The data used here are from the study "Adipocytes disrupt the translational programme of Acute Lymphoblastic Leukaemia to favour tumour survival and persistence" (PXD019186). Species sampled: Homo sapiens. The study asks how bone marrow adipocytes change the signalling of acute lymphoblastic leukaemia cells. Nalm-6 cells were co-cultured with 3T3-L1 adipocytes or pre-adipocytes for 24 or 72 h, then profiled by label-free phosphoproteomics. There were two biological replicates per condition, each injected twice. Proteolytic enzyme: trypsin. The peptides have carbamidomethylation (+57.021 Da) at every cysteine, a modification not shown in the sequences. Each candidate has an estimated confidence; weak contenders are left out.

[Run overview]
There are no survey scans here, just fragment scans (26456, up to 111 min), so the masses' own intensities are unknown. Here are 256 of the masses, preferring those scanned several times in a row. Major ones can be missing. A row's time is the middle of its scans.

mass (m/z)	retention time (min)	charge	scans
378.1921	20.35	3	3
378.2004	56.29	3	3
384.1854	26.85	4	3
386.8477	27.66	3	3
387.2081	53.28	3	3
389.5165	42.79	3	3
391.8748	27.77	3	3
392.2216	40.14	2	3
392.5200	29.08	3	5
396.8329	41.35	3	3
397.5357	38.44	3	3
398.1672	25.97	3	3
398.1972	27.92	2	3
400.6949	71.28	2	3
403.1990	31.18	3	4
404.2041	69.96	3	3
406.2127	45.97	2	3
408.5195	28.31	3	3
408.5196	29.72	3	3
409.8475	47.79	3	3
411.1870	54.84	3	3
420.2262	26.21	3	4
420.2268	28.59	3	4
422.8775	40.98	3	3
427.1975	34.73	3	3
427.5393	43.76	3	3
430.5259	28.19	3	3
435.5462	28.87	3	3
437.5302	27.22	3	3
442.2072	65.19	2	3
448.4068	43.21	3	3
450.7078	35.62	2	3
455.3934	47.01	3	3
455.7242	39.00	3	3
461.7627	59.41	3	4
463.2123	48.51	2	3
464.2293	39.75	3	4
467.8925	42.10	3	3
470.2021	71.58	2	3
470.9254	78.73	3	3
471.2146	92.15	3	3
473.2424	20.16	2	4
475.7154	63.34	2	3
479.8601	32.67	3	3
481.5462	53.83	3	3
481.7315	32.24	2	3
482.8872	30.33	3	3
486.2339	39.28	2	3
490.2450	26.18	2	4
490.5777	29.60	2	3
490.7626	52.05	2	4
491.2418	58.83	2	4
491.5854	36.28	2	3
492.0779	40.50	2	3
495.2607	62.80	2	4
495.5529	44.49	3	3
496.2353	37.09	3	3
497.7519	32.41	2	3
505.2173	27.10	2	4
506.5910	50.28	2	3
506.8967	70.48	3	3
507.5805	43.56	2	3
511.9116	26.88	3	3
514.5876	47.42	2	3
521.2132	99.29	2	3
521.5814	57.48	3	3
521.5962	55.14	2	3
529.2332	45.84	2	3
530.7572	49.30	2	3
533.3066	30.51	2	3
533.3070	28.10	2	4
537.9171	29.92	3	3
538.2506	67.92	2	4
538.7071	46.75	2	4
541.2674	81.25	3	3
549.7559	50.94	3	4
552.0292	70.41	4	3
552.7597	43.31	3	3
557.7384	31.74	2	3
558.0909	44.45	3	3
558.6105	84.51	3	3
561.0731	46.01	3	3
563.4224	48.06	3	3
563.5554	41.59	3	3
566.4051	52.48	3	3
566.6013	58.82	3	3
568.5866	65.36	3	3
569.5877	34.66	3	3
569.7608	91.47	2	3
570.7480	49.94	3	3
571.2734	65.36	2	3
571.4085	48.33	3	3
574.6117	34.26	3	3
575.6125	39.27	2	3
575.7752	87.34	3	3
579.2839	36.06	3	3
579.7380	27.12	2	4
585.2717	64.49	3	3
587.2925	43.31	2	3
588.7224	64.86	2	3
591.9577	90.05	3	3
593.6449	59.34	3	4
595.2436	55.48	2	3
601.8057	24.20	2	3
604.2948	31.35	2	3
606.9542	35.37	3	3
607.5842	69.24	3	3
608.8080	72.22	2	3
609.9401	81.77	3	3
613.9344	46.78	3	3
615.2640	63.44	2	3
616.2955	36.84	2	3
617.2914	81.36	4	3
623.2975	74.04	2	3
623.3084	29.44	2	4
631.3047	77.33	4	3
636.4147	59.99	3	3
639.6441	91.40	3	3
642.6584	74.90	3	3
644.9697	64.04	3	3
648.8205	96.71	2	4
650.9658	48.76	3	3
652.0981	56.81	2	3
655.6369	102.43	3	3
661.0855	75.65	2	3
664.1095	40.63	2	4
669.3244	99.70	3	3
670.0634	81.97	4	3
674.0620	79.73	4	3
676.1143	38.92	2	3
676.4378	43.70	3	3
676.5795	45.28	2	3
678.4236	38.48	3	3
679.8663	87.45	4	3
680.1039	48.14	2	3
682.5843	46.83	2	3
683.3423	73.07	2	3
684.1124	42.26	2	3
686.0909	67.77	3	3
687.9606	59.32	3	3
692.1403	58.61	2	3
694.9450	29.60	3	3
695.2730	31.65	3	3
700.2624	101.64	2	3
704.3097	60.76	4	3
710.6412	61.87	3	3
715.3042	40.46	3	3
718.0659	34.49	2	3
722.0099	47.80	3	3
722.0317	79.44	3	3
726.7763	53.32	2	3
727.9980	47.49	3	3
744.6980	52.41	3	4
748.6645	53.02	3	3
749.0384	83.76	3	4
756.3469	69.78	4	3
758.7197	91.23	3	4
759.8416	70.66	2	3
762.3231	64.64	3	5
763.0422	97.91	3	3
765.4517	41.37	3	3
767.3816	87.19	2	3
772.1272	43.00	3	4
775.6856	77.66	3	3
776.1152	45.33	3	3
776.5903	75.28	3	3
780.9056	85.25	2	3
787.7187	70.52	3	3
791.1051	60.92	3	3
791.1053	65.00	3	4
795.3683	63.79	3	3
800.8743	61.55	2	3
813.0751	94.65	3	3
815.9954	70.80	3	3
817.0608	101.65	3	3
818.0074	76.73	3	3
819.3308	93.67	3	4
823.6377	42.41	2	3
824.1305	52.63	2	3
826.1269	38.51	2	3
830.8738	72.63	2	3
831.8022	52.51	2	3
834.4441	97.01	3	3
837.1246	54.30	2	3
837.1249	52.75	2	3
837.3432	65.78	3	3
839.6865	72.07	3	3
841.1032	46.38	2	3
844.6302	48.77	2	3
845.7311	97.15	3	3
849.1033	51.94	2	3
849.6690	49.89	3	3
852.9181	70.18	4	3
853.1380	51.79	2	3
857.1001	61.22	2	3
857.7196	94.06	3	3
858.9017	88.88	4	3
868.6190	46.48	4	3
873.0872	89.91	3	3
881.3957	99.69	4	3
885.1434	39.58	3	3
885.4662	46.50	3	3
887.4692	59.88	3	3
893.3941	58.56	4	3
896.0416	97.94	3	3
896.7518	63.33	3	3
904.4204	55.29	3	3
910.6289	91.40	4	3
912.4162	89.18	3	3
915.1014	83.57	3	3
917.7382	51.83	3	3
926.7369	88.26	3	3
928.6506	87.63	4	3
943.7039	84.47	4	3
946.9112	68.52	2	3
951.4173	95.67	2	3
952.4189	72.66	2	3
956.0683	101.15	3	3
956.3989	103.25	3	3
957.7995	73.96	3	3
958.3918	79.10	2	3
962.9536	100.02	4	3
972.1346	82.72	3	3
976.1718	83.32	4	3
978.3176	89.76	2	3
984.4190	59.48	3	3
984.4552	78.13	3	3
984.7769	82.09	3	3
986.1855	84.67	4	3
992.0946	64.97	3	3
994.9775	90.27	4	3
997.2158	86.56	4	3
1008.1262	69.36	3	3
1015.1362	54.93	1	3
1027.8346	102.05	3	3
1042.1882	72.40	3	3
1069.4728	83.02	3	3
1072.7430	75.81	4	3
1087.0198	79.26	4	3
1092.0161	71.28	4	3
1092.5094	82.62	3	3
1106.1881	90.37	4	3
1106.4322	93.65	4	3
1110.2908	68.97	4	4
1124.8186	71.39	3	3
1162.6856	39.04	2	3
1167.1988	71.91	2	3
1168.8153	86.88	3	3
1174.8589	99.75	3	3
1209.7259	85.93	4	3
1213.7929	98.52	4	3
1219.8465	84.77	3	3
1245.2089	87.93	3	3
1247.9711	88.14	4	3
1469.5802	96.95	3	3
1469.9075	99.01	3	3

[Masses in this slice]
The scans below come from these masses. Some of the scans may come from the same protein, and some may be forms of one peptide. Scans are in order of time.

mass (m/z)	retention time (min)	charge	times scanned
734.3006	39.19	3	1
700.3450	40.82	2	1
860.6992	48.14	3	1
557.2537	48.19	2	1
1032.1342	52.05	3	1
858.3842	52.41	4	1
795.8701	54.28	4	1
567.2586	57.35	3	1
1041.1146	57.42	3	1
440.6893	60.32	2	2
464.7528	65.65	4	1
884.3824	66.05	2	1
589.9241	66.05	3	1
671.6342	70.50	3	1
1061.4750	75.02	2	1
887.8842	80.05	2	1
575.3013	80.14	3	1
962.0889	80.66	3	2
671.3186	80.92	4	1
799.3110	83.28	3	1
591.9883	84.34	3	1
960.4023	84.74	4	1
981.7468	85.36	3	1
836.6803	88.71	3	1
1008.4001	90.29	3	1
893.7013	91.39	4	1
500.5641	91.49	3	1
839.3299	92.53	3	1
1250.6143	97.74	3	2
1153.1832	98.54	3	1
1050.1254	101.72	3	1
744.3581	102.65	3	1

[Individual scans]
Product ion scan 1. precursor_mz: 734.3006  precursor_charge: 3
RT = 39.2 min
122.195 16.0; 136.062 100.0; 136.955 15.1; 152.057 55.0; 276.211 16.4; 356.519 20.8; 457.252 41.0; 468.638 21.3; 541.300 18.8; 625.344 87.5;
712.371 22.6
Hits: {"TSGGDHAPDS[Phospho]PSGENSPAPQGR": 0.35, "TS[Phospho]GGDHAPDSPSGENSPAPQGR": 0.10, "TSGGDHAPDSPS[Phospho]GENSPAPQGR": 0.05, "T[Phospho]SGGDHAPDSPSGENSPAPQGR": 0.05}
The site of the modification is ambiguous.
Fragment annotation (best match): 457.252 [y(4)+] | 625.344 [y(6)+] | 712.371 [y(7)+]

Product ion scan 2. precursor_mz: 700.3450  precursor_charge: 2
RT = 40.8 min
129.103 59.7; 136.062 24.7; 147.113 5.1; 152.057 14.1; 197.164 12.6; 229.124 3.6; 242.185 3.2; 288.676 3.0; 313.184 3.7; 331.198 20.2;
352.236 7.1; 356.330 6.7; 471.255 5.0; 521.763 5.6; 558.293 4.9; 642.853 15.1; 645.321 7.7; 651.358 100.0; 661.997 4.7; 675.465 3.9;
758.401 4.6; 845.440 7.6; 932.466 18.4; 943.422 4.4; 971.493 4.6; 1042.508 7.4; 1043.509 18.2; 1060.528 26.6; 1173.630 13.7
Hits: {"KIQSSLSSAS[Phospho]PSK": 0.95}
Fragment annotation: 129.103 [y(1)-H2O+] | 147.113 [y(1)+] | 242.185 [b(2)+] | 313.184 [y(3)-H2O+] | 331.198 [y(3)+] | 352.236 [b(3)-H2O+] | 471.255 [y(5)-H3PO4+] | 558.293 [y(6)-H3PO4+] | 645.321 [y(7)-H3PO4+] | 651.358 [parent-H3PO4++] | 758.401 [y(8)-H3PO4+] | 845.440 [y(9)-H3PO4+] | 932.466 [y(10)-H3PO4+] | 943.422 [y(9)+] | 1060.528 [y(11)-H3PO4+] | 1173.630 [y(12)-H3PO4+]

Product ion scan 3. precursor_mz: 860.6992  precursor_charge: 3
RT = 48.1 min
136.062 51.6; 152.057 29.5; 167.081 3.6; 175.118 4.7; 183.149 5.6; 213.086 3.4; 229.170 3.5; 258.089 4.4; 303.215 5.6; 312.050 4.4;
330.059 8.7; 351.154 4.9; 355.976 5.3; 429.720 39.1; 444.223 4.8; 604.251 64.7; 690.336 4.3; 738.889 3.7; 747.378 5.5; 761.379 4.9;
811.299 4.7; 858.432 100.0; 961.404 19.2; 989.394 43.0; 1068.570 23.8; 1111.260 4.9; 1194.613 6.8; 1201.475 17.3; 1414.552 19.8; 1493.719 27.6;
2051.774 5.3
Hits: {"RSEACPCQPDSGS[Phospho]PLPAEEEKR": 0.90, "RSEACPCQPDS[Phospho]GSPLPAEEEKR": 0.05}
The site of the modification is ambiguous.
Fragment annotation (best match): 175.118 [y(1)+] | 213.086 [int(PD)] | 258.089 [int(CP)] | 303.215 [y(2)+] | 351.154 [b(6)++] | 429.720 [y(7)++] | 444.223 [b(4)+] | 604.251 [b(5)+] | 690.336 [y(5)+] | 761.379 [y(6)+] | 858.432 [y(7)+] | 961.404 [b(18)-H3PO4++] | 989.394 [b(8)+] | 1068.570 [y(9)+] | 1194.613 [y(11)-H3PO4+] | 1201.475 [b(10)+] | 1414.552 [b(13)-H3PO4+] | 1493.719 [y(14)-H3PO4+]

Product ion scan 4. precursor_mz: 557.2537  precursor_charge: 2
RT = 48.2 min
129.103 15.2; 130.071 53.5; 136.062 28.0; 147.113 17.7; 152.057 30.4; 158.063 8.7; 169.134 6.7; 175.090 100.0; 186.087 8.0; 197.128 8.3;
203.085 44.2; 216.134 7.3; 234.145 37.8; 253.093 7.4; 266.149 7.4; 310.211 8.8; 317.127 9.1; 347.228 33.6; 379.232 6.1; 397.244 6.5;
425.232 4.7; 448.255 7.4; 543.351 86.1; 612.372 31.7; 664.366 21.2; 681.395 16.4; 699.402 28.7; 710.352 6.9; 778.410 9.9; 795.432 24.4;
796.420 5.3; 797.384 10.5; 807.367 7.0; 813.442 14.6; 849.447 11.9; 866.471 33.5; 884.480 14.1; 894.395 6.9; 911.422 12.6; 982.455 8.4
Hits: {"MANSS[Phospho]PVLSK": 0.99}
Fragment annotation: 129.103 [y(1)-H2O+] | 147.113 [y(1)+] | 169.134 [int(PV-CO)] | 175.090 [a(2)+] | 186.087 [int(AN)] | 197.128 [int(PV)] | 203.085 [b(2)+] | 216.134 [y(2)-H2O+] | 234.145 [y(2)+] | 310.211 [int(PVL)] | 317.127 [b(3)+] | 347.228 [y(3)+] | 397.244 [int(PVLS)] | 543.351 [y(5)+] | 612.372 [y(6)-H3PO4+] | 699.402 [y(7)-H3PO4+] | 710.352 [y(6)+] | 797.384 [y(7)+] | 813.442 [y(8)-H3PO4+] | 884.480 [y(9)-H3PO4+] | 894.395 [y(8)-NH3+] | 911.422 [y(8)+] | 982.455 [y(9)+]

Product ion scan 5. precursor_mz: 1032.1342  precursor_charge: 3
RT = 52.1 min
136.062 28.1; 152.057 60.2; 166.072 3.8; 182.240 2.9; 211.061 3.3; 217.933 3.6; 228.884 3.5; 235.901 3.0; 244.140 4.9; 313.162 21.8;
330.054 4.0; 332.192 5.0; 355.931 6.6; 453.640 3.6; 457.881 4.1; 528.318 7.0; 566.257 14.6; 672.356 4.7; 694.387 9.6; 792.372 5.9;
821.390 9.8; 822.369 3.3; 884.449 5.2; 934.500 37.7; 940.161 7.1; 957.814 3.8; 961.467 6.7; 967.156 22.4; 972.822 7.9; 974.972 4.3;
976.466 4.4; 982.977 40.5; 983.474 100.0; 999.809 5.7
Hits: {"RSS[Phospho]PSARPPDVPGQQPQAAKS[Phospho]PS[Phospho]PVQGK": 0.75, "RS[Phospho]SPSARPPDVPGQQPQAAKS[Phospho]PS[Phospho]PVQGK": 0.05}
The site of the modification is ambiguous.
Fragment annotation (best match): 244.140 [b(2)+] | 313.162 [b(3)-H3PO4+] | 332.192 [y(3)+] | 528.318 [y(5)+] | 566.257 [b(10)++] | 694.387 [y(7)-H3PO4+] | 792.372 [y(7)+] | 822.369 [b(7)+] | 884.449 [b(17)-H3PO4++]

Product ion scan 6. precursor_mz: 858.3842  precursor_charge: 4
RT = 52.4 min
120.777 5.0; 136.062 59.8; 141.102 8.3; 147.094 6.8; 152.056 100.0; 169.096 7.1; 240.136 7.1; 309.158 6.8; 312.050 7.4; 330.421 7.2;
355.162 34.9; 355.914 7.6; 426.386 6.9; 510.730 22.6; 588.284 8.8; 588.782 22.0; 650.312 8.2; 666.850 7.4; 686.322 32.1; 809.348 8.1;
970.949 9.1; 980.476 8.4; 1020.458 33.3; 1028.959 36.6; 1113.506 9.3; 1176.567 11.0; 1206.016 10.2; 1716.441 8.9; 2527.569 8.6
Hits: {"RAGSSASS[Phospho]PPSASSSPHPSAAVPAADPADSASGSSNK": 0.30, "RAGSSASSPPSASSS[Phospho]PHPSAAVPAADPADSASGSSNK": 0.10, "RAGSSAS[Phospho]SPPSASSSPHPSAAVPAADPADSASGSSNK": 0.05}
The site of the modification is ambiguous.
Fragment annotation (best match): 240.136 [int(PAA)] | 309.158 [b(7)++] | 355.162 [int(PAAD)] | 510.730 [y(11)++] | 650.312 [y(7)+] | 686.322 [b(8)-H3PO4+] | 1020.458 [y(11)+] | 1028.959 [b(22)++] | 1206.016 [b(26)++]

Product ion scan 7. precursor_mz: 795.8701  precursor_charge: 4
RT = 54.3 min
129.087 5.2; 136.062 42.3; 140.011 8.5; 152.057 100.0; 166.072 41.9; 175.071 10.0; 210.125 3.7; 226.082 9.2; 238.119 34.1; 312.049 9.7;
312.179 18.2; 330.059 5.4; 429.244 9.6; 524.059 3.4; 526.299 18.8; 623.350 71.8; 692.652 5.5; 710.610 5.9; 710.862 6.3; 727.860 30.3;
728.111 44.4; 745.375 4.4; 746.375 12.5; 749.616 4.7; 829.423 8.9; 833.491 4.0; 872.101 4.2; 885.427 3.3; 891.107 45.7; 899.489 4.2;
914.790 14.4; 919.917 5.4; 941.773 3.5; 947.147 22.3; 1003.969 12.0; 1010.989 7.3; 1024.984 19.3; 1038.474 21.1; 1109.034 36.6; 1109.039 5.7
Hits: {"SSS[Phospho]PAGETEGDREPQARPGEGTAPLPPPGQK": 0.70, "SSSPAGET[Phospho]EGDREPQARPGEGTAPLPPPGQK": 0.05}
The site of the modification is ambiguous.
Fragment annotation (best match): 175.071 [b(2)+] | 312.179 [y(6)++] | 429.244 [y(4)+] | 526.299 [y(5)+] | 623.350 [y(6)+] | 710.610 [y(28)++++] | 710.862 [y(28)++++ iso1] | 833.491 [y(8)+] | 872.101 [y(25)+++] | 891.107 [y(26)+++] | 899.489 [y(18)++] | 914.790 [y(27)+++] | 947.147 [y(28)+++]

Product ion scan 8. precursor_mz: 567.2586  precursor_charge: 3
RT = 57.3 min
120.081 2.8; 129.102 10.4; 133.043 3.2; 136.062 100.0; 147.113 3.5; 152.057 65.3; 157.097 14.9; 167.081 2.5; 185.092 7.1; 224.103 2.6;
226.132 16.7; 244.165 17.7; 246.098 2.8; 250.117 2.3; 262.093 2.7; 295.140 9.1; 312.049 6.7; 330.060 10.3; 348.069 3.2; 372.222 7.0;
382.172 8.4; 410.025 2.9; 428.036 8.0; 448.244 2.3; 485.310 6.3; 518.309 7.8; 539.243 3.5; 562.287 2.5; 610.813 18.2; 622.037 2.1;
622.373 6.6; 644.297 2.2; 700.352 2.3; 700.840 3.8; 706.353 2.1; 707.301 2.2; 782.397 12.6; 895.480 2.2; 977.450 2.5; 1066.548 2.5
Hits: {"SPQS[Phospho]PGGNICHLGAPK": 0.55, "S[Phospho]PQSPGGNICHLGAPK": 0.40}
The site of the modification is ambiguous.
Fragment annotation (best match): 129.102 [y(1)-H2O+] | 133.043 [imm(C(cam))] | 147.113 [y(1)+] | 157.097 [a(2)+] | 167.081 [b(2)-H2O+] | 185.092 [b(2)+] | 244.165 [y(2)+] | 295.140 [b(3)-H2O+] | 372.222 [y(4)+] | 382.172 [b(4)-H3PO4+] | 448.244 [y(8)++] | 485.310 [y(5)+] | 562.287 [y(11)++] | 610.813 [y(12)++] | 622.373 [y(6)+] | 644.297 [b(13)-H3PO4++] | 782.397 [y(7)+] | 895.480 [y(8)+] | 1066.548 [y(10)+]

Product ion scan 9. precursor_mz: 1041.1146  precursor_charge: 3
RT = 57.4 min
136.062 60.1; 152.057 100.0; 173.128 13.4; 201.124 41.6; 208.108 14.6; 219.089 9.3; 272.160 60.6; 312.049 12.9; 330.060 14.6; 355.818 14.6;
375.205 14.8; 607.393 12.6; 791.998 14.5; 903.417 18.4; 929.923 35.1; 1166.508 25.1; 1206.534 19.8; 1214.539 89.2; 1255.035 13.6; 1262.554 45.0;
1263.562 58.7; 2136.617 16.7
Hits: {"SLAASS[Phospho]PPPCSQPSQCPEEKPQESSPMK": 0.45, "SLAAS[Phospho]SPPPCSQPSQCPEEKPQESSPMK": 0.15}
The site of the modification is ambiguous.
Fragment annotation (best match): 173.128 [a(2)+] | 201.124 [b(2)+] | 272.160 [b(3)+] | 375.205 [y(3)+] | 903.417 [y(8)+] | 929.923 [y(16)++] | 1214.539 [y(21)++]

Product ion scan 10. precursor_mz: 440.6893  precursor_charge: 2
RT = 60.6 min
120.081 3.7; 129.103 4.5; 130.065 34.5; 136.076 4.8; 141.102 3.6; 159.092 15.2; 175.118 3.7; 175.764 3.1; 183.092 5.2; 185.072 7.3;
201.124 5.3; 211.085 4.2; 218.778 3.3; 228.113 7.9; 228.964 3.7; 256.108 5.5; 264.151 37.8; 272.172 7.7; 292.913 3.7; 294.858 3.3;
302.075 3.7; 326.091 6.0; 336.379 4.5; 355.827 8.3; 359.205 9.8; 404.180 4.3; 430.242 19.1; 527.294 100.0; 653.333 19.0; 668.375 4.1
Hits: {"S[Phospho]WPASPR": 0.99}
Fragment annotation: 159.092 [imm(W)] | 175.118 [y(1)+] | 256.108 [b(2)-H3PO4+] | 264.151 [y(5)++] | 272.172 [y(2)+] | 326.091 [a(2)+] | 359.205 [y(3)+] | 430.242 [y(4)+] | 527.294 [y(5)+]

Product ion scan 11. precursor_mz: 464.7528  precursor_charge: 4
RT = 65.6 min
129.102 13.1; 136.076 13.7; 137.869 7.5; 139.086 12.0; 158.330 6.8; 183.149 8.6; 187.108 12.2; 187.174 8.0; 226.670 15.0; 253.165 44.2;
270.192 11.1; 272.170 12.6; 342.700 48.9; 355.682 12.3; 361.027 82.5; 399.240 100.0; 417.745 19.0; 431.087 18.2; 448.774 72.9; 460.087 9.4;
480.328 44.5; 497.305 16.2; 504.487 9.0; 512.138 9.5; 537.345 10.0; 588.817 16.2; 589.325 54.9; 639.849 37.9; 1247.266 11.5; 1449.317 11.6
Hits: {"LREARAPASVLPAAT[Phospho]PR": 0.50, "LREARAPAS[Phospho]VLPAATPR": 0.10}
The site of the modification is ambiguous.
Fragment annotation (best match): 253.165 [b(2)-NH3+] | 270.192 [b(2)+] | 272.170 [y(2)+] | 399.240 [b(3)+]

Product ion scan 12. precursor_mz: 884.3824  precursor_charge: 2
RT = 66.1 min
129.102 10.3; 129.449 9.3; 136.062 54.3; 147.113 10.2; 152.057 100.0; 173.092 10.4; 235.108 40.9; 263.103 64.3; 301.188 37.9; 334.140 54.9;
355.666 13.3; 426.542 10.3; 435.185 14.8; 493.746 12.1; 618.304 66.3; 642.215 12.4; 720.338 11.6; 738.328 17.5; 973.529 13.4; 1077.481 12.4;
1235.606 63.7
Hits: {"DFATPSLHTSDQS[Phospho]PGK": 0.45, "DFATPS[Phospho]LHTSDQSPGK": 0.25, "DFATPSLHTS[Phospho]DQSPGK": 0.15, "DFATPSLHT[Phospho]SDQSPGK": 0.05}
The site of the modification is ambiguous.
Fragment annotation (best match): 129.102 [y(1)-H2O+] | 147.113 [y(1)+] | 173.092 [int(AT)] | 235.108 [a(2)+] | 263.103 [b(2)+] | 301.188 [y(3)+] | 334.140 [b(3)+] | 435.185 [b(4)+] | 618.304 [y(12)-H3PO4++] | 1235.606 [y(12)-H3PO4+]

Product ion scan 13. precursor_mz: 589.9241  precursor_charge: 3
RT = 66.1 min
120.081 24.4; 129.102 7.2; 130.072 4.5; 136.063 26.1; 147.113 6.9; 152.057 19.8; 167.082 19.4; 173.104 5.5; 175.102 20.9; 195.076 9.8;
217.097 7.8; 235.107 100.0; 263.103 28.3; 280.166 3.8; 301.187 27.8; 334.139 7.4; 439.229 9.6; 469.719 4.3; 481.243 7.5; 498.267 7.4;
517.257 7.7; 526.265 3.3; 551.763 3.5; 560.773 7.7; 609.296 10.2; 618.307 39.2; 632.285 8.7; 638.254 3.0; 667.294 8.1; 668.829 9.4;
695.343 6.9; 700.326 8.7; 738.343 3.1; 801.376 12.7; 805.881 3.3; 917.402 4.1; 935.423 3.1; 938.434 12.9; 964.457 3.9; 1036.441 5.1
Hits: {"DFATPSLHTSDQS[Phospho]PGK": 0.90, "DFATPSLHTS[Phospho]DQSPGK": 0.05}
The site of the modification is ambiguous.
Fragment annotation (best match): 120.081 [imm(F)] | 129.102 [y(1)-H2O+] | 147.113 [y(1)+] | 235.107 [a(2)+] | 263.103 [b(2)+] | 301.187 [y(3)+] | 334.139 [b(3)+] | 439.229 [int(SLHT)] | 469.719 [y(9)-H3PO4++] | 498.267 [y(5)-H3PO4+] | 526.265 [y(10)-H3PO4++] | 618.307 [y(12)-H3PO4++] | 667.294 [y(12)++] | 668.829 [y(13)-H3PO4++] | 700.326 [y(7)-H3PO4+] | 801.376 [y(8)-H3PO4+] | 938.434 [y(9)-H3PO4+]

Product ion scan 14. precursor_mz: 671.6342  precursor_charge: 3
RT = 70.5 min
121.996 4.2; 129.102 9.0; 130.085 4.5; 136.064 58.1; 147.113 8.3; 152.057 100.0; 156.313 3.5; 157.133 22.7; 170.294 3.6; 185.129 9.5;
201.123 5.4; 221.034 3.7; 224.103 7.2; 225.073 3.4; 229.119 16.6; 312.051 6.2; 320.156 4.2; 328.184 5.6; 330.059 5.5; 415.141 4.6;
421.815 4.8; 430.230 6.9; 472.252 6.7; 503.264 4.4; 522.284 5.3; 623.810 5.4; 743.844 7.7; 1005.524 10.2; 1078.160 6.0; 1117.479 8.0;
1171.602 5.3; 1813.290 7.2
Hits: {"LADSGDGAGPS[Phospho]PEEKDFLK": 0.55, "LADS[Phospho]GDGAGPSPEEKDFLK": 0.30}
The site of the modification is ambiguous.
Fragment annotation (best match): 129.102 [y(1)-H2O+] | 130.085 [y(1)-NH3+] | 147.113 [y(1)+] | 157.133 [a(2)+] | 185.129 [b(2)+] | 503.264 [y(8)++] | 522.284 [y(4)+] | 1005.524 [y(8)+] | 1171.602 [y(10)-H3PO4+]

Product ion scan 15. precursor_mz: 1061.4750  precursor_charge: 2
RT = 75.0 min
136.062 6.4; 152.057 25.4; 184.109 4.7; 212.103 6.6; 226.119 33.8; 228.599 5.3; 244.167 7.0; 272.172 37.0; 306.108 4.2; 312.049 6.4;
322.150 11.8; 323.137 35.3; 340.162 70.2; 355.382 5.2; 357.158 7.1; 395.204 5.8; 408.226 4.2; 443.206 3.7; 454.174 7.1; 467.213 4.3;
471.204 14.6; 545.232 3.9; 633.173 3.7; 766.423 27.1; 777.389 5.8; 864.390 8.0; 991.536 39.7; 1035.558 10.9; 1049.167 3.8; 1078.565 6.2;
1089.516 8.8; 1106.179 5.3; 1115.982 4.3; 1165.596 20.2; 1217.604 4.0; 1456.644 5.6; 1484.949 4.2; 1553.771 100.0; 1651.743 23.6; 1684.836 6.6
Hits: {"NPQMPQYSSPQPGSALS[Phospho]PR": 0.85}
Fragment annotation: 184.109 [a(2)+] | 212.103 [b(2)+] | 226.119 [int(PQ)] | 272.172 [y(2)+] | 322.150 [b(3)-H2O+] | 323.137 [b(3)-NH3+] | 340.162 [b(3)+] | 357.158 [int(PQM)] | 443.206 [a(4)+] | 454.174 [b(4)-NH3+] | 471.204 [b(4)+] | 766.423 [y(8)-H3PO4+] | 777.389 [y(15)-H3PO4++] | 991.536 [y(10)-H3PO4+] | 1078.565 [y(11)-H3PO4+] | 1089.516 [y(10)+] | 1165.596 [y(12)-H3PO4+] | 1553.771 [y(15)-H3PO4+] | 1651.743 [y(15)+]

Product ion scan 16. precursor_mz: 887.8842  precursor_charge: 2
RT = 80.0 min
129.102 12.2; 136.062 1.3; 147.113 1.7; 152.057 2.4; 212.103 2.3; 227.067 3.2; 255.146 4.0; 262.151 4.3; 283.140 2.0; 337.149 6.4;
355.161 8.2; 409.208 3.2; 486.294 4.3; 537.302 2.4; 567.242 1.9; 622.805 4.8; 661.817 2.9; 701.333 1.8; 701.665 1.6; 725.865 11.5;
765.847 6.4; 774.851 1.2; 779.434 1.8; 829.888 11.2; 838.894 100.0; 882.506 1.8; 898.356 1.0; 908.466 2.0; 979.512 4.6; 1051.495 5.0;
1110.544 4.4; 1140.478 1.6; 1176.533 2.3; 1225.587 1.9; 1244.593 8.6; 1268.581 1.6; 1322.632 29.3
Hits: {"[Acetyl]-S[Phospho]DKPDMAEIEKFDK": 0.99}
Fragment annotation: 129.102 [y(1)-H2O+] | 147.113 [y(1)+] | 227.067 [b(2)-H3PO4+] | 355.161 [b(3)-H3PO4+] | 409.208 [y(3)+] | 537.302 [y(4)+] | 567.242 [b(5)-H3PO4+] | 661.817 [y(11)++] | 725.865 [y(12)++] | 765.847 [b(13)-H3PO4++] | 779.434 [y(6)+] | 838.894 [parent-H3PO4++] | 898.356 [b(8)-H3PO4+] | 908.466 [y(7)+] | 979.512 [y(8)+] | 1110.544 [y(9)+] | 1140.478 [b(10)-H3PO4+] | 1225.587 [y(10)+] | 1268.581 [b(11)-H3PO4+] | 1322.632 [y(11)+]

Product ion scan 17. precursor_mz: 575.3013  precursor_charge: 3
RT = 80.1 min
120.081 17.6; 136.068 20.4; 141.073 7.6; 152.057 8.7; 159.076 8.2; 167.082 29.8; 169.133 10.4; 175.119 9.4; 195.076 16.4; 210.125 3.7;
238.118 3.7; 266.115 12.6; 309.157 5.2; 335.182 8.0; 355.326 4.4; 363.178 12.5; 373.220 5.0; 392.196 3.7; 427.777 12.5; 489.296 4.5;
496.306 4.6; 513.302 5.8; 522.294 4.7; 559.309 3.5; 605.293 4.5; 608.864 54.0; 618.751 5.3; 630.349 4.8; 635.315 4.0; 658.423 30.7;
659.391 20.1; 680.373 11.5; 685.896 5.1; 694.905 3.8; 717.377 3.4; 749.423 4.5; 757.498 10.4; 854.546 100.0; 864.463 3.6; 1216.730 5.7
Hits: {"AS[Phospho]PATPAGHPVSGLLLR": 0.98}
Fragment annotation: 175.119 [y(1)+] | 238.118 [b(3)-H3PO4+] | 309.157 [b(4)-H3PO4+] | 363.178 [int(PAGH)] | 427.777 [y(8)++] | 496.306 [y(9)++] | 608.864 [y(12)++] | 635.315 [b(8)-H3PO4+] | 658.423 [y(6)+] | 659.391 [y(13)++] | 685.896 [y(14)-H2O++] | 694.905 [y(14)++] | 757.498 [y(7)+] | 854.546 [y(8)+] | 1216.730 [y(12)+]

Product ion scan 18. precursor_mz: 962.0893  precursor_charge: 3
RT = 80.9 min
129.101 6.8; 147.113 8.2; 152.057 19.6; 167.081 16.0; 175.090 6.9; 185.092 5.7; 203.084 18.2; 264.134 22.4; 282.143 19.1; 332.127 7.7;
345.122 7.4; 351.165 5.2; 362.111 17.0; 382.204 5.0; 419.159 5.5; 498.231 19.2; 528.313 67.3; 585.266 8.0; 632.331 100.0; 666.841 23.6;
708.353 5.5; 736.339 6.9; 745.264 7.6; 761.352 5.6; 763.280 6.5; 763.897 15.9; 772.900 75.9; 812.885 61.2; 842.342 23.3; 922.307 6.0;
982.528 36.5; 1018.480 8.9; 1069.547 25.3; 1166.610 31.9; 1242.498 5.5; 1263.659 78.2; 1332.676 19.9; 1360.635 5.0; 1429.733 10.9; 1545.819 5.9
Hits: {"MAESPCSPSGQQPPS[Phospho]PPSPDELPANVK": 0.98}
Fragment annotation: 129.101 [y(1)-H2O+] | 147.113 [y(1)+] | 167.081 [int(SP-H2O)] | 175.090 [a(2)+] | 185.092 [int(SP)] | 203.084 [b(2)+] | 264.134 [int(PPS-H2O)] | 282.143 [int(PPS)] | 332.127 [b(3)+] | 345.122 [int(SPC)] | 362.111 [int(PPS[Phospho])] | 419.159 [b(4)+] | 498.231 [int(PSGQQ)] | 528.313 [y(5)+] | 632.331 [y(12)++] | 666.841 [y(13)-H3PO4++] | 745.264 [b(7)-H2O+] | 763.280 [b(7)+] | 763.897 [y(15)-H3PO4++] | 812.885 [y(15)++] | 982.528 [y(9)+] | 1069.547 [y(10)+] | 1166.610 [y(11)+] | 1242.498 [b(12)-H2O+] | 1263.659 [y(12)+] | 1332.676 [y(13)-H3PO4+] | 1429.733 [y(14)-H3PO4+]

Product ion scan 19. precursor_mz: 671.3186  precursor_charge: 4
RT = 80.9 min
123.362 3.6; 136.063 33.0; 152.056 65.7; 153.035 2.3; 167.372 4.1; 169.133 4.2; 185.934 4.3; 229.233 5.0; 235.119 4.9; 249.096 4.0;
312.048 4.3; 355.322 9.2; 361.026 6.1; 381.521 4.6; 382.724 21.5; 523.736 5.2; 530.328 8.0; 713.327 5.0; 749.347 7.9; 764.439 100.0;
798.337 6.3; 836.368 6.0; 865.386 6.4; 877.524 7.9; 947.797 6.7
Hits: no confident match

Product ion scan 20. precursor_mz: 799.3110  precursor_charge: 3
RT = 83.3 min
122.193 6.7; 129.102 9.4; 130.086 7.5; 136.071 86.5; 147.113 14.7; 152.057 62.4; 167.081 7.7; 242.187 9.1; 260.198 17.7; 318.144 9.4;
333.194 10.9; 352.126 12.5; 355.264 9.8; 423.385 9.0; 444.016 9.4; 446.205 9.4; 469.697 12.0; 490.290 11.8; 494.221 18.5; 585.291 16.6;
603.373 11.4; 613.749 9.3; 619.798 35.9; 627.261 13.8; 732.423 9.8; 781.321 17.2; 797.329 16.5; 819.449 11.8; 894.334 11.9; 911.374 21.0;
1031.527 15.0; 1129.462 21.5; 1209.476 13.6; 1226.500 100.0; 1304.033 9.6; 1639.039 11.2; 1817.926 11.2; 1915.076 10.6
Hits: {"NSMT[Phospho]PNPGYQPSMNTSDMMGR": 0.65, "NS[Phospho]MTPNPGYQPSMNTSDMMGR": 0.20}
The site of the modification is ambiguous.
Fragment annotation (best match): 318.144 [int(PGY)] | 446.205 [int(PGYQ)] | 494.221 [y(4)+] | 613.749 [y(11)++] | 627.261 [b(6)-H3PO4+] | 797.329 [y(7)+] | 911.374 [y(8)+] | 1209.476 [y(11)-NH3+] | 1226.500 [y(11)+]

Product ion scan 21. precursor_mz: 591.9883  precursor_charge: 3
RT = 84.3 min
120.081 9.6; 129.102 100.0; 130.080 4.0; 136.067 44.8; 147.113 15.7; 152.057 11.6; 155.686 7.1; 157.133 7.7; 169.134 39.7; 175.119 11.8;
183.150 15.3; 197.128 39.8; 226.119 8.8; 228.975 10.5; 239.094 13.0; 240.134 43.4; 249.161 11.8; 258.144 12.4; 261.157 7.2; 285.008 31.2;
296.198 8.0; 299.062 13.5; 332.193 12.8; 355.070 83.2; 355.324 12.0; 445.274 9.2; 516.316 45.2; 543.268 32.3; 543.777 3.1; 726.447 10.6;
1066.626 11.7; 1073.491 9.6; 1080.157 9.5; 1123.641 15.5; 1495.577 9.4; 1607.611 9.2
Hits: {"KEPVVGGTLS[Phospho]PLALANK": 0.85, "KEPVVGGT[Phospho]LSPLALANK": 0.15}
The site of the modification is ambiguous.
Fragment annotation (best match): 129.102 [y(1)-H2O+] | 147.113 [y(1)+] | 240.134 [b(2)-H2O+] | 258.144 [b(2)+] | 261.157 [y(2)+] | 296.198 [int(PVV)] | 332.193 [y(3)+] | 445.274 [y(4)+] | 516.316 [y(5)+] | 726.447 [y(7)+] | 1066.626 [y(11)-H3PO4+] | 1123.641 [y(12)-H3PO4+]

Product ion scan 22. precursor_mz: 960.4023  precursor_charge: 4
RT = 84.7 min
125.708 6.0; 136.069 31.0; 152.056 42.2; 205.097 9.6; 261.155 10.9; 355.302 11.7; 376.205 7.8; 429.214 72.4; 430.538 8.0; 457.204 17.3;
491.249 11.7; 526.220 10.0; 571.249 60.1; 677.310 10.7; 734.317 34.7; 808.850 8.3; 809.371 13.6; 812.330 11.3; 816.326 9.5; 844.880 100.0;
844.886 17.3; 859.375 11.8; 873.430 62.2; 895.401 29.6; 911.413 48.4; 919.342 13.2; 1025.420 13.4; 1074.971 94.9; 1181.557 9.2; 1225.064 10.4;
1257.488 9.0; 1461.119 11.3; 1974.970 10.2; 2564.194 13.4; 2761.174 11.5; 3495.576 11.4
Hits: {"[Gln->pyro-Glu]-QIS[Phospho]YNYSDLDQSNVTEETPEGEEHHPVADTENK": 0.75, "[Gln->pyro-Glu]-QISYNYSDLDQS[Phospho]NVTEETPEGEEHHPVADTENK": 0.05}
The site of the modification is ambiguous.
Fragment annotation (best match): 261.155 [y(2)+] | 457.204 [b(4)-H3PO4+] | 491.249 [y(4)+] | 571.249 [b(5)-H3PO4+] | 677.310 [y(6)+] | 734.317 [b(6)-H3PO4+] | 844.880 [y(15)++] | 873.430 [y(8)+] | 895.401 [y(16)++] | 1074.971 [y(19)++]

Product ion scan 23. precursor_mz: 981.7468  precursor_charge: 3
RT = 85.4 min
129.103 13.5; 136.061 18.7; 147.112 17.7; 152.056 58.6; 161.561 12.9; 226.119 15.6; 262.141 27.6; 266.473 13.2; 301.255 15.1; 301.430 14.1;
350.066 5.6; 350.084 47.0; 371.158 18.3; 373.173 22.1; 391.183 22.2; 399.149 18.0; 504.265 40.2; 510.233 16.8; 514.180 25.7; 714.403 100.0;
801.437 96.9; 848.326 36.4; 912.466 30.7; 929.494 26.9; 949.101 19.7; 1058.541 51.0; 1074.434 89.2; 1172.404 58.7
Hits: {"KGFNGCDS[Phospho]PEPDGEDSLEQSPLLEDK": 0.90}
Fragment annotation: 129.103 [y(1)-H2O+] | 147.112 [y(1)+] | 262.141 [y(2)+] | 373.173 [y(3)-H2O+] | 391.183 [y(3)+] | 399.149 [int(EPDG)] | 504.265 [b(5)+] | 514.180 [int(PDGED)] | 714.403 [y(6)+] | 801.437 [y(7)+] | 848.326 [b(8)-H3PO4+] | 912.466 [y(8)-NH3+] | 929.494 [y(8)+] | 949.101 [parent-H3PO4+++] | 1058.541 [y(9)+] | 1074.434 [b(10)-H3PO4+] | 1172.404 [b(10)+]

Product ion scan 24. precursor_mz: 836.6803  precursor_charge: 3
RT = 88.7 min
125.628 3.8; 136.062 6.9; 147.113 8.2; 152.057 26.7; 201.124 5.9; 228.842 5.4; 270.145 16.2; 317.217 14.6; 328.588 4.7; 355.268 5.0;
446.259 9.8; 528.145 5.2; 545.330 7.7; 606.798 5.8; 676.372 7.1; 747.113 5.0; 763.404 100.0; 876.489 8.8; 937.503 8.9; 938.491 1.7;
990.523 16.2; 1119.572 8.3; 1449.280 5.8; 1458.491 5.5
Hits: {"SSLSNCNSDS[Phospho]EQENISMVEGLK": 0.25, "SSLSNCNS[Phospho]DSEQENISMVEGLK": 0.20, "SS[Phospho]LSNCNSDSEQENISMVEGLK": 0.15, "S[Phospho]SLSNCNSDSEQENISMVEGLK": 0.15}
The site of the modification is ambiguous.
Fragment annotation (best match): 147.113 [y(1)+] | 201.124 [int(SL)] | 270.145 [b(3)-H2O+] | 317.217 [y(3)+] | 446.259 [y(4)+] | 545.330 [y(5)+] | 676.372 [y(6)+] | 763.404 [y(7)+] | 876.489 [y(8)+] | 990.523 [y(9)+] | 1119.572 [y(10)+]

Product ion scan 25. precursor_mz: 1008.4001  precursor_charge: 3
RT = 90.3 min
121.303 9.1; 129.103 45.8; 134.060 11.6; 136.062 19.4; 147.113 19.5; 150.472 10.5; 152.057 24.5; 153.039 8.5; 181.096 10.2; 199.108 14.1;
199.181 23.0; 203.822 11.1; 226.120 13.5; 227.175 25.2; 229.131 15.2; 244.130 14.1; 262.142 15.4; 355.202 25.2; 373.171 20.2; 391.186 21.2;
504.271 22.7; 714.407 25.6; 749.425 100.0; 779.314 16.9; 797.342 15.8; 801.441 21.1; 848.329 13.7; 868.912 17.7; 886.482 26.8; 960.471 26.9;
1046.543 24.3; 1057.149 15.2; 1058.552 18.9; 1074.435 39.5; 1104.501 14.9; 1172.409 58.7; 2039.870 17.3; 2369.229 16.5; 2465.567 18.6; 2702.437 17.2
Compared with scan 23, this peptide measures about 79.96 Da heavier. Shared peaks include scan 23's b(10)+, y(1)+, y(2)+, y(3)+, y(6)+, y(7)+ and y(9)+.
Hits: {"KGFNGCDS[Phospho]PEPDGEDS[Phospho]LEQSPLLEDK": 0.90}
Fragment annotation: 129.103 [y(1)-H2O+] | 147.113 [y(1)+] | 244.130 [y(2)-H2O+] | 262.142 [y(2)+] | 373.171 [y(3)-H2O+] | 391.186 [y(3)+] | 504.271 [y(4)+] | 714.407 [y(6)+] | 779.314 [b(7)+] | 801.441 [y(7)+] | 848.329 [b(8)-H3PO4+] | 1058.552 [y(9)+] | 1074.435 [b(10)-H3PO4+] | 1172.409 [b(10)+]

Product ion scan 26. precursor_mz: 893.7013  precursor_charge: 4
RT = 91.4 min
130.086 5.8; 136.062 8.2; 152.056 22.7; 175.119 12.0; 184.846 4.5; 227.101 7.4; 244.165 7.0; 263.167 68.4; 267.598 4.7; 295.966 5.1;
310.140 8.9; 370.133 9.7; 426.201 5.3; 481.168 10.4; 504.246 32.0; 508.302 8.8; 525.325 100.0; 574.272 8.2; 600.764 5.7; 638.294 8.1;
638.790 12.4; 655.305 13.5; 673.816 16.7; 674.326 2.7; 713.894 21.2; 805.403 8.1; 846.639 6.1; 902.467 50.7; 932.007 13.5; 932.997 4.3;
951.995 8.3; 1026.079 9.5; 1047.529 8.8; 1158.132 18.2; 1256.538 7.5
Hits: {"KQDAET[Phospho]PPPPDPPAPETLLAPPPLPSTPDPPRR": 0.60}
Fragment annotation: 175.119 [y(1)+] | 227.101 [int(PE)] | 263.167 [y(4)++] | 310.140 [int(PPD)] | 426.201 [b(4)-NH3+] | 504.246 [int(PPPPD)] | 508.302 [y(4)-NH3+] | 525.325 [y(4)+] | 655.305 [b(6)-H3PO4+] | 713.894 [y(13)++] | 1026.079 [y(19)++]

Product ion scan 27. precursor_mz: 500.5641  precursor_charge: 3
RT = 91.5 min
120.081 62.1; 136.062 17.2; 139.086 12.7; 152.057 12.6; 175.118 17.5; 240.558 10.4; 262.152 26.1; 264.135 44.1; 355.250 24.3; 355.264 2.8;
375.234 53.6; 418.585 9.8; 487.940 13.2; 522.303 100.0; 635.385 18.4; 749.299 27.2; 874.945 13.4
Hits: {"S[Phospho]PPEGDTTLFLSR": 0.90, "SPPEGDT[Phospho]TLFLSR": 0.05}
The site of the modification is ambiguous.
Fragment annotation (best match): 120.081 [imm(F)] | 175.118 [y(1)+] | 262.152 [y(2)+] | 264.135 [b(3)-H3PO4+] | 375.234 [y(3)+] | 522.303 [y(4)+] | 635.385 [y(5)+]

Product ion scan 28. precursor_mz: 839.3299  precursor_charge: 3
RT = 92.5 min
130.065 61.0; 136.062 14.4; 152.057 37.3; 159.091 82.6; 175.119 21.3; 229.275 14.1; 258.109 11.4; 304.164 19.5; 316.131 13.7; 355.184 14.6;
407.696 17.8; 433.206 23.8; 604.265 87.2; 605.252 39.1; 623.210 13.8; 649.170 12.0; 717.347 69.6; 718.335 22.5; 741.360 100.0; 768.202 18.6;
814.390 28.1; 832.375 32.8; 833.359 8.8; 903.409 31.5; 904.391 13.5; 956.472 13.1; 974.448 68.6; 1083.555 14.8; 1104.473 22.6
Hits: unidentified

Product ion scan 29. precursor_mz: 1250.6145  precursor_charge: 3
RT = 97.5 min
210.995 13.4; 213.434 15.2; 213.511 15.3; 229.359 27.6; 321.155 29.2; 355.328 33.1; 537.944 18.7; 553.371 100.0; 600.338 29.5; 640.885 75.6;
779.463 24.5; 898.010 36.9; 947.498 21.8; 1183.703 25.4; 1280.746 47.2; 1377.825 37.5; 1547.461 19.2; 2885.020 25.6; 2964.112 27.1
Hits: {"KPSKYPLCSADAAVSTT[Phospho]PPGS[Phospho]PPPPPPLPEPPVLK": 0.15, "KPSKYPLCSADAAVS[Phospho]TTPPGS[Phospho]PPPPPPLPEPPVLK": 0.10, "KPSKYPLCS[Phospho]ADAAVSTTPPGS[Phospho]PPPPPPLPEPPVLK": 0.10, "KPS[Phospho]KYPLCSADAAVSTTPPGS[Phospho]PPPPPPLPEPPVLK": 0.10}
The site of the modification is ambiguous.
Fragment annotation (best match): 553.371 [y(5)+] | 640.885 [y(12)++] | 779.463 [y(7)+] | 898.010 [y(18)-H3PO4++] | 1183.703 [y(11)+] | 1280.746 [y(12)+] | 1377.825 [y(13)+]

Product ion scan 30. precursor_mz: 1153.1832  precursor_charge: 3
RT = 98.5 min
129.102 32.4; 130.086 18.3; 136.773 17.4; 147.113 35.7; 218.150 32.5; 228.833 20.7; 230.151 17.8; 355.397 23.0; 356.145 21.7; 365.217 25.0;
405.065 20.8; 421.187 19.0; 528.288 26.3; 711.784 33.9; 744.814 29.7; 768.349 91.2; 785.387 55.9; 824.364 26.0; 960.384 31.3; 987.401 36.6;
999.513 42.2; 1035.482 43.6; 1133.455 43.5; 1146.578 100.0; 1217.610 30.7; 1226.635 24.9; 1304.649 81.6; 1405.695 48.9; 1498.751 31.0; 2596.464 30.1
Hits: {"KTPEGDAS[Phospho]PSTPEENETTTTSAFTIQEYFAK": 0.75, "KT[Phospho]PEGDASPSTPEENETTTTSAFTIQEYFAK": 0.10, "KTPEGDASPST[Phospho]PEENETTTTSAFTIQEYFAK": 0.05}
The site of the modification is ambiguous.
Fragment annotation (best match): 129.102 [y(1)-H2O+] | 130.086 [y(1)-NH3+] | 147.113 [y(1)+] | 218.150 [y(2)+] | 230.151 [b(2)+] | 356.145 [int(PEE)] | 365.217 [y(3)+] | 528.288 [y(4)+] | 768.349 [b(8)-H3PO4+] | 785.387 [y(6)+] | 999.513 [y(8)+] | 1133.455 [b(11)-H2O+] | 1146.578 [y(9)+] | 1217.610 [y(10)+] | 1304.649 [y(11)+] | 1405.695 [y(12)+]

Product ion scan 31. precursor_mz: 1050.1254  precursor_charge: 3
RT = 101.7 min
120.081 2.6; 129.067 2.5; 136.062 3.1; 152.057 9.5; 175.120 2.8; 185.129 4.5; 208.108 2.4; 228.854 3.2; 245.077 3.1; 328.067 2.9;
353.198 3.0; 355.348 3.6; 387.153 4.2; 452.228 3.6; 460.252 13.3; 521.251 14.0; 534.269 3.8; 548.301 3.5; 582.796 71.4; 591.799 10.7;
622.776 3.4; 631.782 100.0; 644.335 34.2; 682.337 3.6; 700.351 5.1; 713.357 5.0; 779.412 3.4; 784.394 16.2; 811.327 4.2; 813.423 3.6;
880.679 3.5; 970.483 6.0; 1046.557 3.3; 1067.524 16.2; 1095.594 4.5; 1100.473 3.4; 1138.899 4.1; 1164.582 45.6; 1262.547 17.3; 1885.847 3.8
Hits: {"LALDGETLGEEEQEDEQPPWAS[Phospho]PSPTSR": 0.90}
Fragment annotation: 175.120 [y(1)+] | 185.129 [b(2)+] | 245.077 [int(ED)] | 387.153 [int(EEQ)] | 452.228 [int(PPWA)] | 460.252 [y(4)+] | 534.269 [y(10)-H3PO4++] | 582.796 [y(11)-H3PO4++] | 622.776 [y(11)-H2O++] | 631.782 [y(11)++] | 644.335 [y(6)+] | 682.337 [b(7)-H2O+] | 700.351 [b(7)+] | 713.357 [y(7)-H3PO4+] | 784.394 [y(8)-H3PO4+] | 811.327 [y(7)+] | 970.483 [y(9)-H3PO4+] | 1067.524 [y(10)-H3PO4+] | 1164.582 [y(11)-H3PO4+] | 1262.547 [y(11)+]

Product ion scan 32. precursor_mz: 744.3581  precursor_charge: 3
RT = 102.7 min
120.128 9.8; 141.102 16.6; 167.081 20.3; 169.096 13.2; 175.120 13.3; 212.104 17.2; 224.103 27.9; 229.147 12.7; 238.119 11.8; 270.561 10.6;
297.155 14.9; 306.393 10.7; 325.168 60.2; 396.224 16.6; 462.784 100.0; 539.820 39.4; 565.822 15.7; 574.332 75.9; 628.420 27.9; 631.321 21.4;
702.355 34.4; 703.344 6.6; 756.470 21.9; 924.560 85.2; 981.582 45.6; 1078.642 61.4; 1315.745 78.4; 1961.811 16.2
Hits: {"SS[Phospho]PAPNLAPAS[Phospho]PGPAQLQLVR": 0.70, "S[Phospho]SPAPNLAPAS[Phospho]PGPAQLQLVR": 0.20}
The site of the modification is ambiguous.
Fragment annotation (best match): 141.102 [int(PA-CO)] | 169.096 [int(PA)] | 175.120 [y(1)+] | 212.104 [int(PN)] | 297.155 [int(PAQ)] | 396.224 [int(APNL)] | 462.784 [y(8)++] | 539.820 [y(10)++] | 574.332 [y(11)-H3PO4++] | 628.420 [y(5)+] | 756.470 [y(6)+] | 924.560 [y(8)+] | 981.582 [y(9)+] | 1078.642 [y(10)+] | 1315.745 [y(13)-H3PO4+]

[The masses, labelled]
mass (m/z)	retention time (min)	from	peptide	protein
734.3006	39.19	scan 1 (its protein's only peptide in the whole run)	TSGGDHAPDS[Phospho]PSGENSPAPQGR (only a guess)	MUS81, if the peptide is right (rests on one peptide)
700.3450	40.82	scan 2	KIQSSLSSAS[Phospho]PSK	OBI1
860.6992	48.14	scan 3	RSEACPCQPDSGS[Phospho]PLPAEEEKR (site uncertain)	SCRIB
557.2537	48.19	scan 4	MANSS[Phospho]PVLSK	CWC25
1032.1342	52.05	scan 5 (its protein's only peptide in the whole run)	RSS[Phospho]PSARPPDVPGQQPQAAKS[Phospho]PS[Phospho]PVQGK (site uncertain)	ZFP91 (rests on one peptide)
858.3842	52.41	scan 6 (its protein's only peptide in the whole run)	RAGSSASS[Phospho]PPSASSSPHPSAAVPAADPADSASGSSNK (only a guess)	TENT4B, if the peptide is right (rests on one peptide)
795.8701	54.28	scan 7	SSS[Phospho]PAGETEGDREPQARPGEGTAPLPPPGQK (uncertain)	DIDO1, if the peptide is right
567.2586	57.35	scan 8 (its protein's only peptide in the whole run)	SPQS[Phospho]PGGNICHLGAPK (site uncertain)	ZNF576 (rests on one peptide)
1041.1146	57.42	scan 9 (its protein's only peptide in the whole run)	SLAASS[Phospho]PPPCSQPSQCPEEKPQESSPMK (only a guess)	TSEN54, if the peptide is right (rests on one peptide)
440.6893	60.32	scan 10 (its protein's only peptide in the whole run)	S[Phospho]WPASPR	PTOV1 (rests on one peptide)
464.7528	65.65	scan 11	LREARAPASVLPAAT[Phospho]PR (uncertain)	PRKAR2A, if the peptide is right
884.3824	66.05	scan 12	DFATPSLHTSDQS[Phospho]PGK (site uncertain)	RNF213
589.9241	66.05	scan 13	DFATPSLHTSDQS[Phospho]PGK (site uncertain)	RNF213
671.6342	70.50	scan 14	LADSGDGAGPS[Phospho]PEEKDFLK (site uncertain)	GPKOW
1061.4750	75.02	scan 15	NPQMPQYSSPQPGSALS[Phospho]PR	ARID1A
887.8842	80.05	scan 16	[Acetyl]-S[Phospho]DKPDMAEIEKFDK	TMSB4X
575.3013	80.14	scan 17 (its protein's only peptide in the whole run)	AS[Phospho]PATPAGHPVSGLLLR	FBRSL1 (rests on one peptide)
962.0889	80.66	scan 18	MAESPCSPSGQQPPS[Phospho]PPSPDELPANVK	SCRIB
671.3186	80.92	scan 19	no label	-
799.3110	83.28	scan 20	NSMT[Phospho]PNPGYQPSMNTSDMMGR (site uncertain)	ARID1A
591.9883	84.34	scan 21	KEPVVGGTLS[Phospho]PLALANK (site uncertain)	PER1
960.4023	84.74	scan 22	[Gln->pyro-Glu]-QIS[Phospho]YNYSDLDQSNVTEETPEGEEHHPVADTENK (site uncertain)	SERBP1
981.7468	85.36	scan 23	KGFNGCDS[Phospho]PEPDGEDSLEQSPLLEDK	MEF2D
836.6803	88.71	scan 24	SSLSNCNSDS[Phospho]EQENISMVEGLK (only a guess)	SHCBP1, if the peptide is right
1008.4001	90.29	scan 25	KGFNGCDS[Phospho]PEPDGEDS[Phospho]LEQSPLLEDK	MEF2D
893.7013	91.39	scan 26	KQDAET[Phospho]PPPPDPPAPETLLAPPPLPSTPDPPRR (uncertain)	PROSER2, if the peptide is right
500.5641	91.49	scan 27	S[Phospho]PPEGDTTLFLSR (site uncertain)	DIDO1
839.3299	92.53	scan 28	no label	-
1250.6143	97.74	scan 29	KPSKYPLCSADAAVSTT[Phospho]PPGS[Phospho]PPPPPPLPEPPVLK (only a guess)	DIDO1, if the peptide is right
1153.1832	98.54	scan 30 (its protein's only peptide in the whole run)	KTPEGDAS[Phospho]PSTPEENETTTTSAFTIQEYFAK (site uncertain)	PINX1 (rests on one peptide)
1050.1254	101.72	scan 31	LALDGETLGEEEQEDEQPPWAS[Phospho]PSPTSR	SCRIB
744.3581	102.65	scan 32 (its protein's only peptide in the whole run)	SS[Phospho]PAPNLAPAS[Phospho]PGPAQLQLVR (site uncertain)	KANK3 (rests on one peptide)

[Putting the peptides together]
- Scans 3, 18 and 31: 3 peptides of Protein scribble homolog (SCRIB, Q14160). These scans cover residues 492-513, 1292-1318 and 1416-1443 of its 1655 residues.
- Scans 15 and 20: 2 peptides of AT-rich interactive domain-containing protein 1A (ARID1A, O14497). These scans cover residues 756-774 and 1203-1223 of its 2285 residues.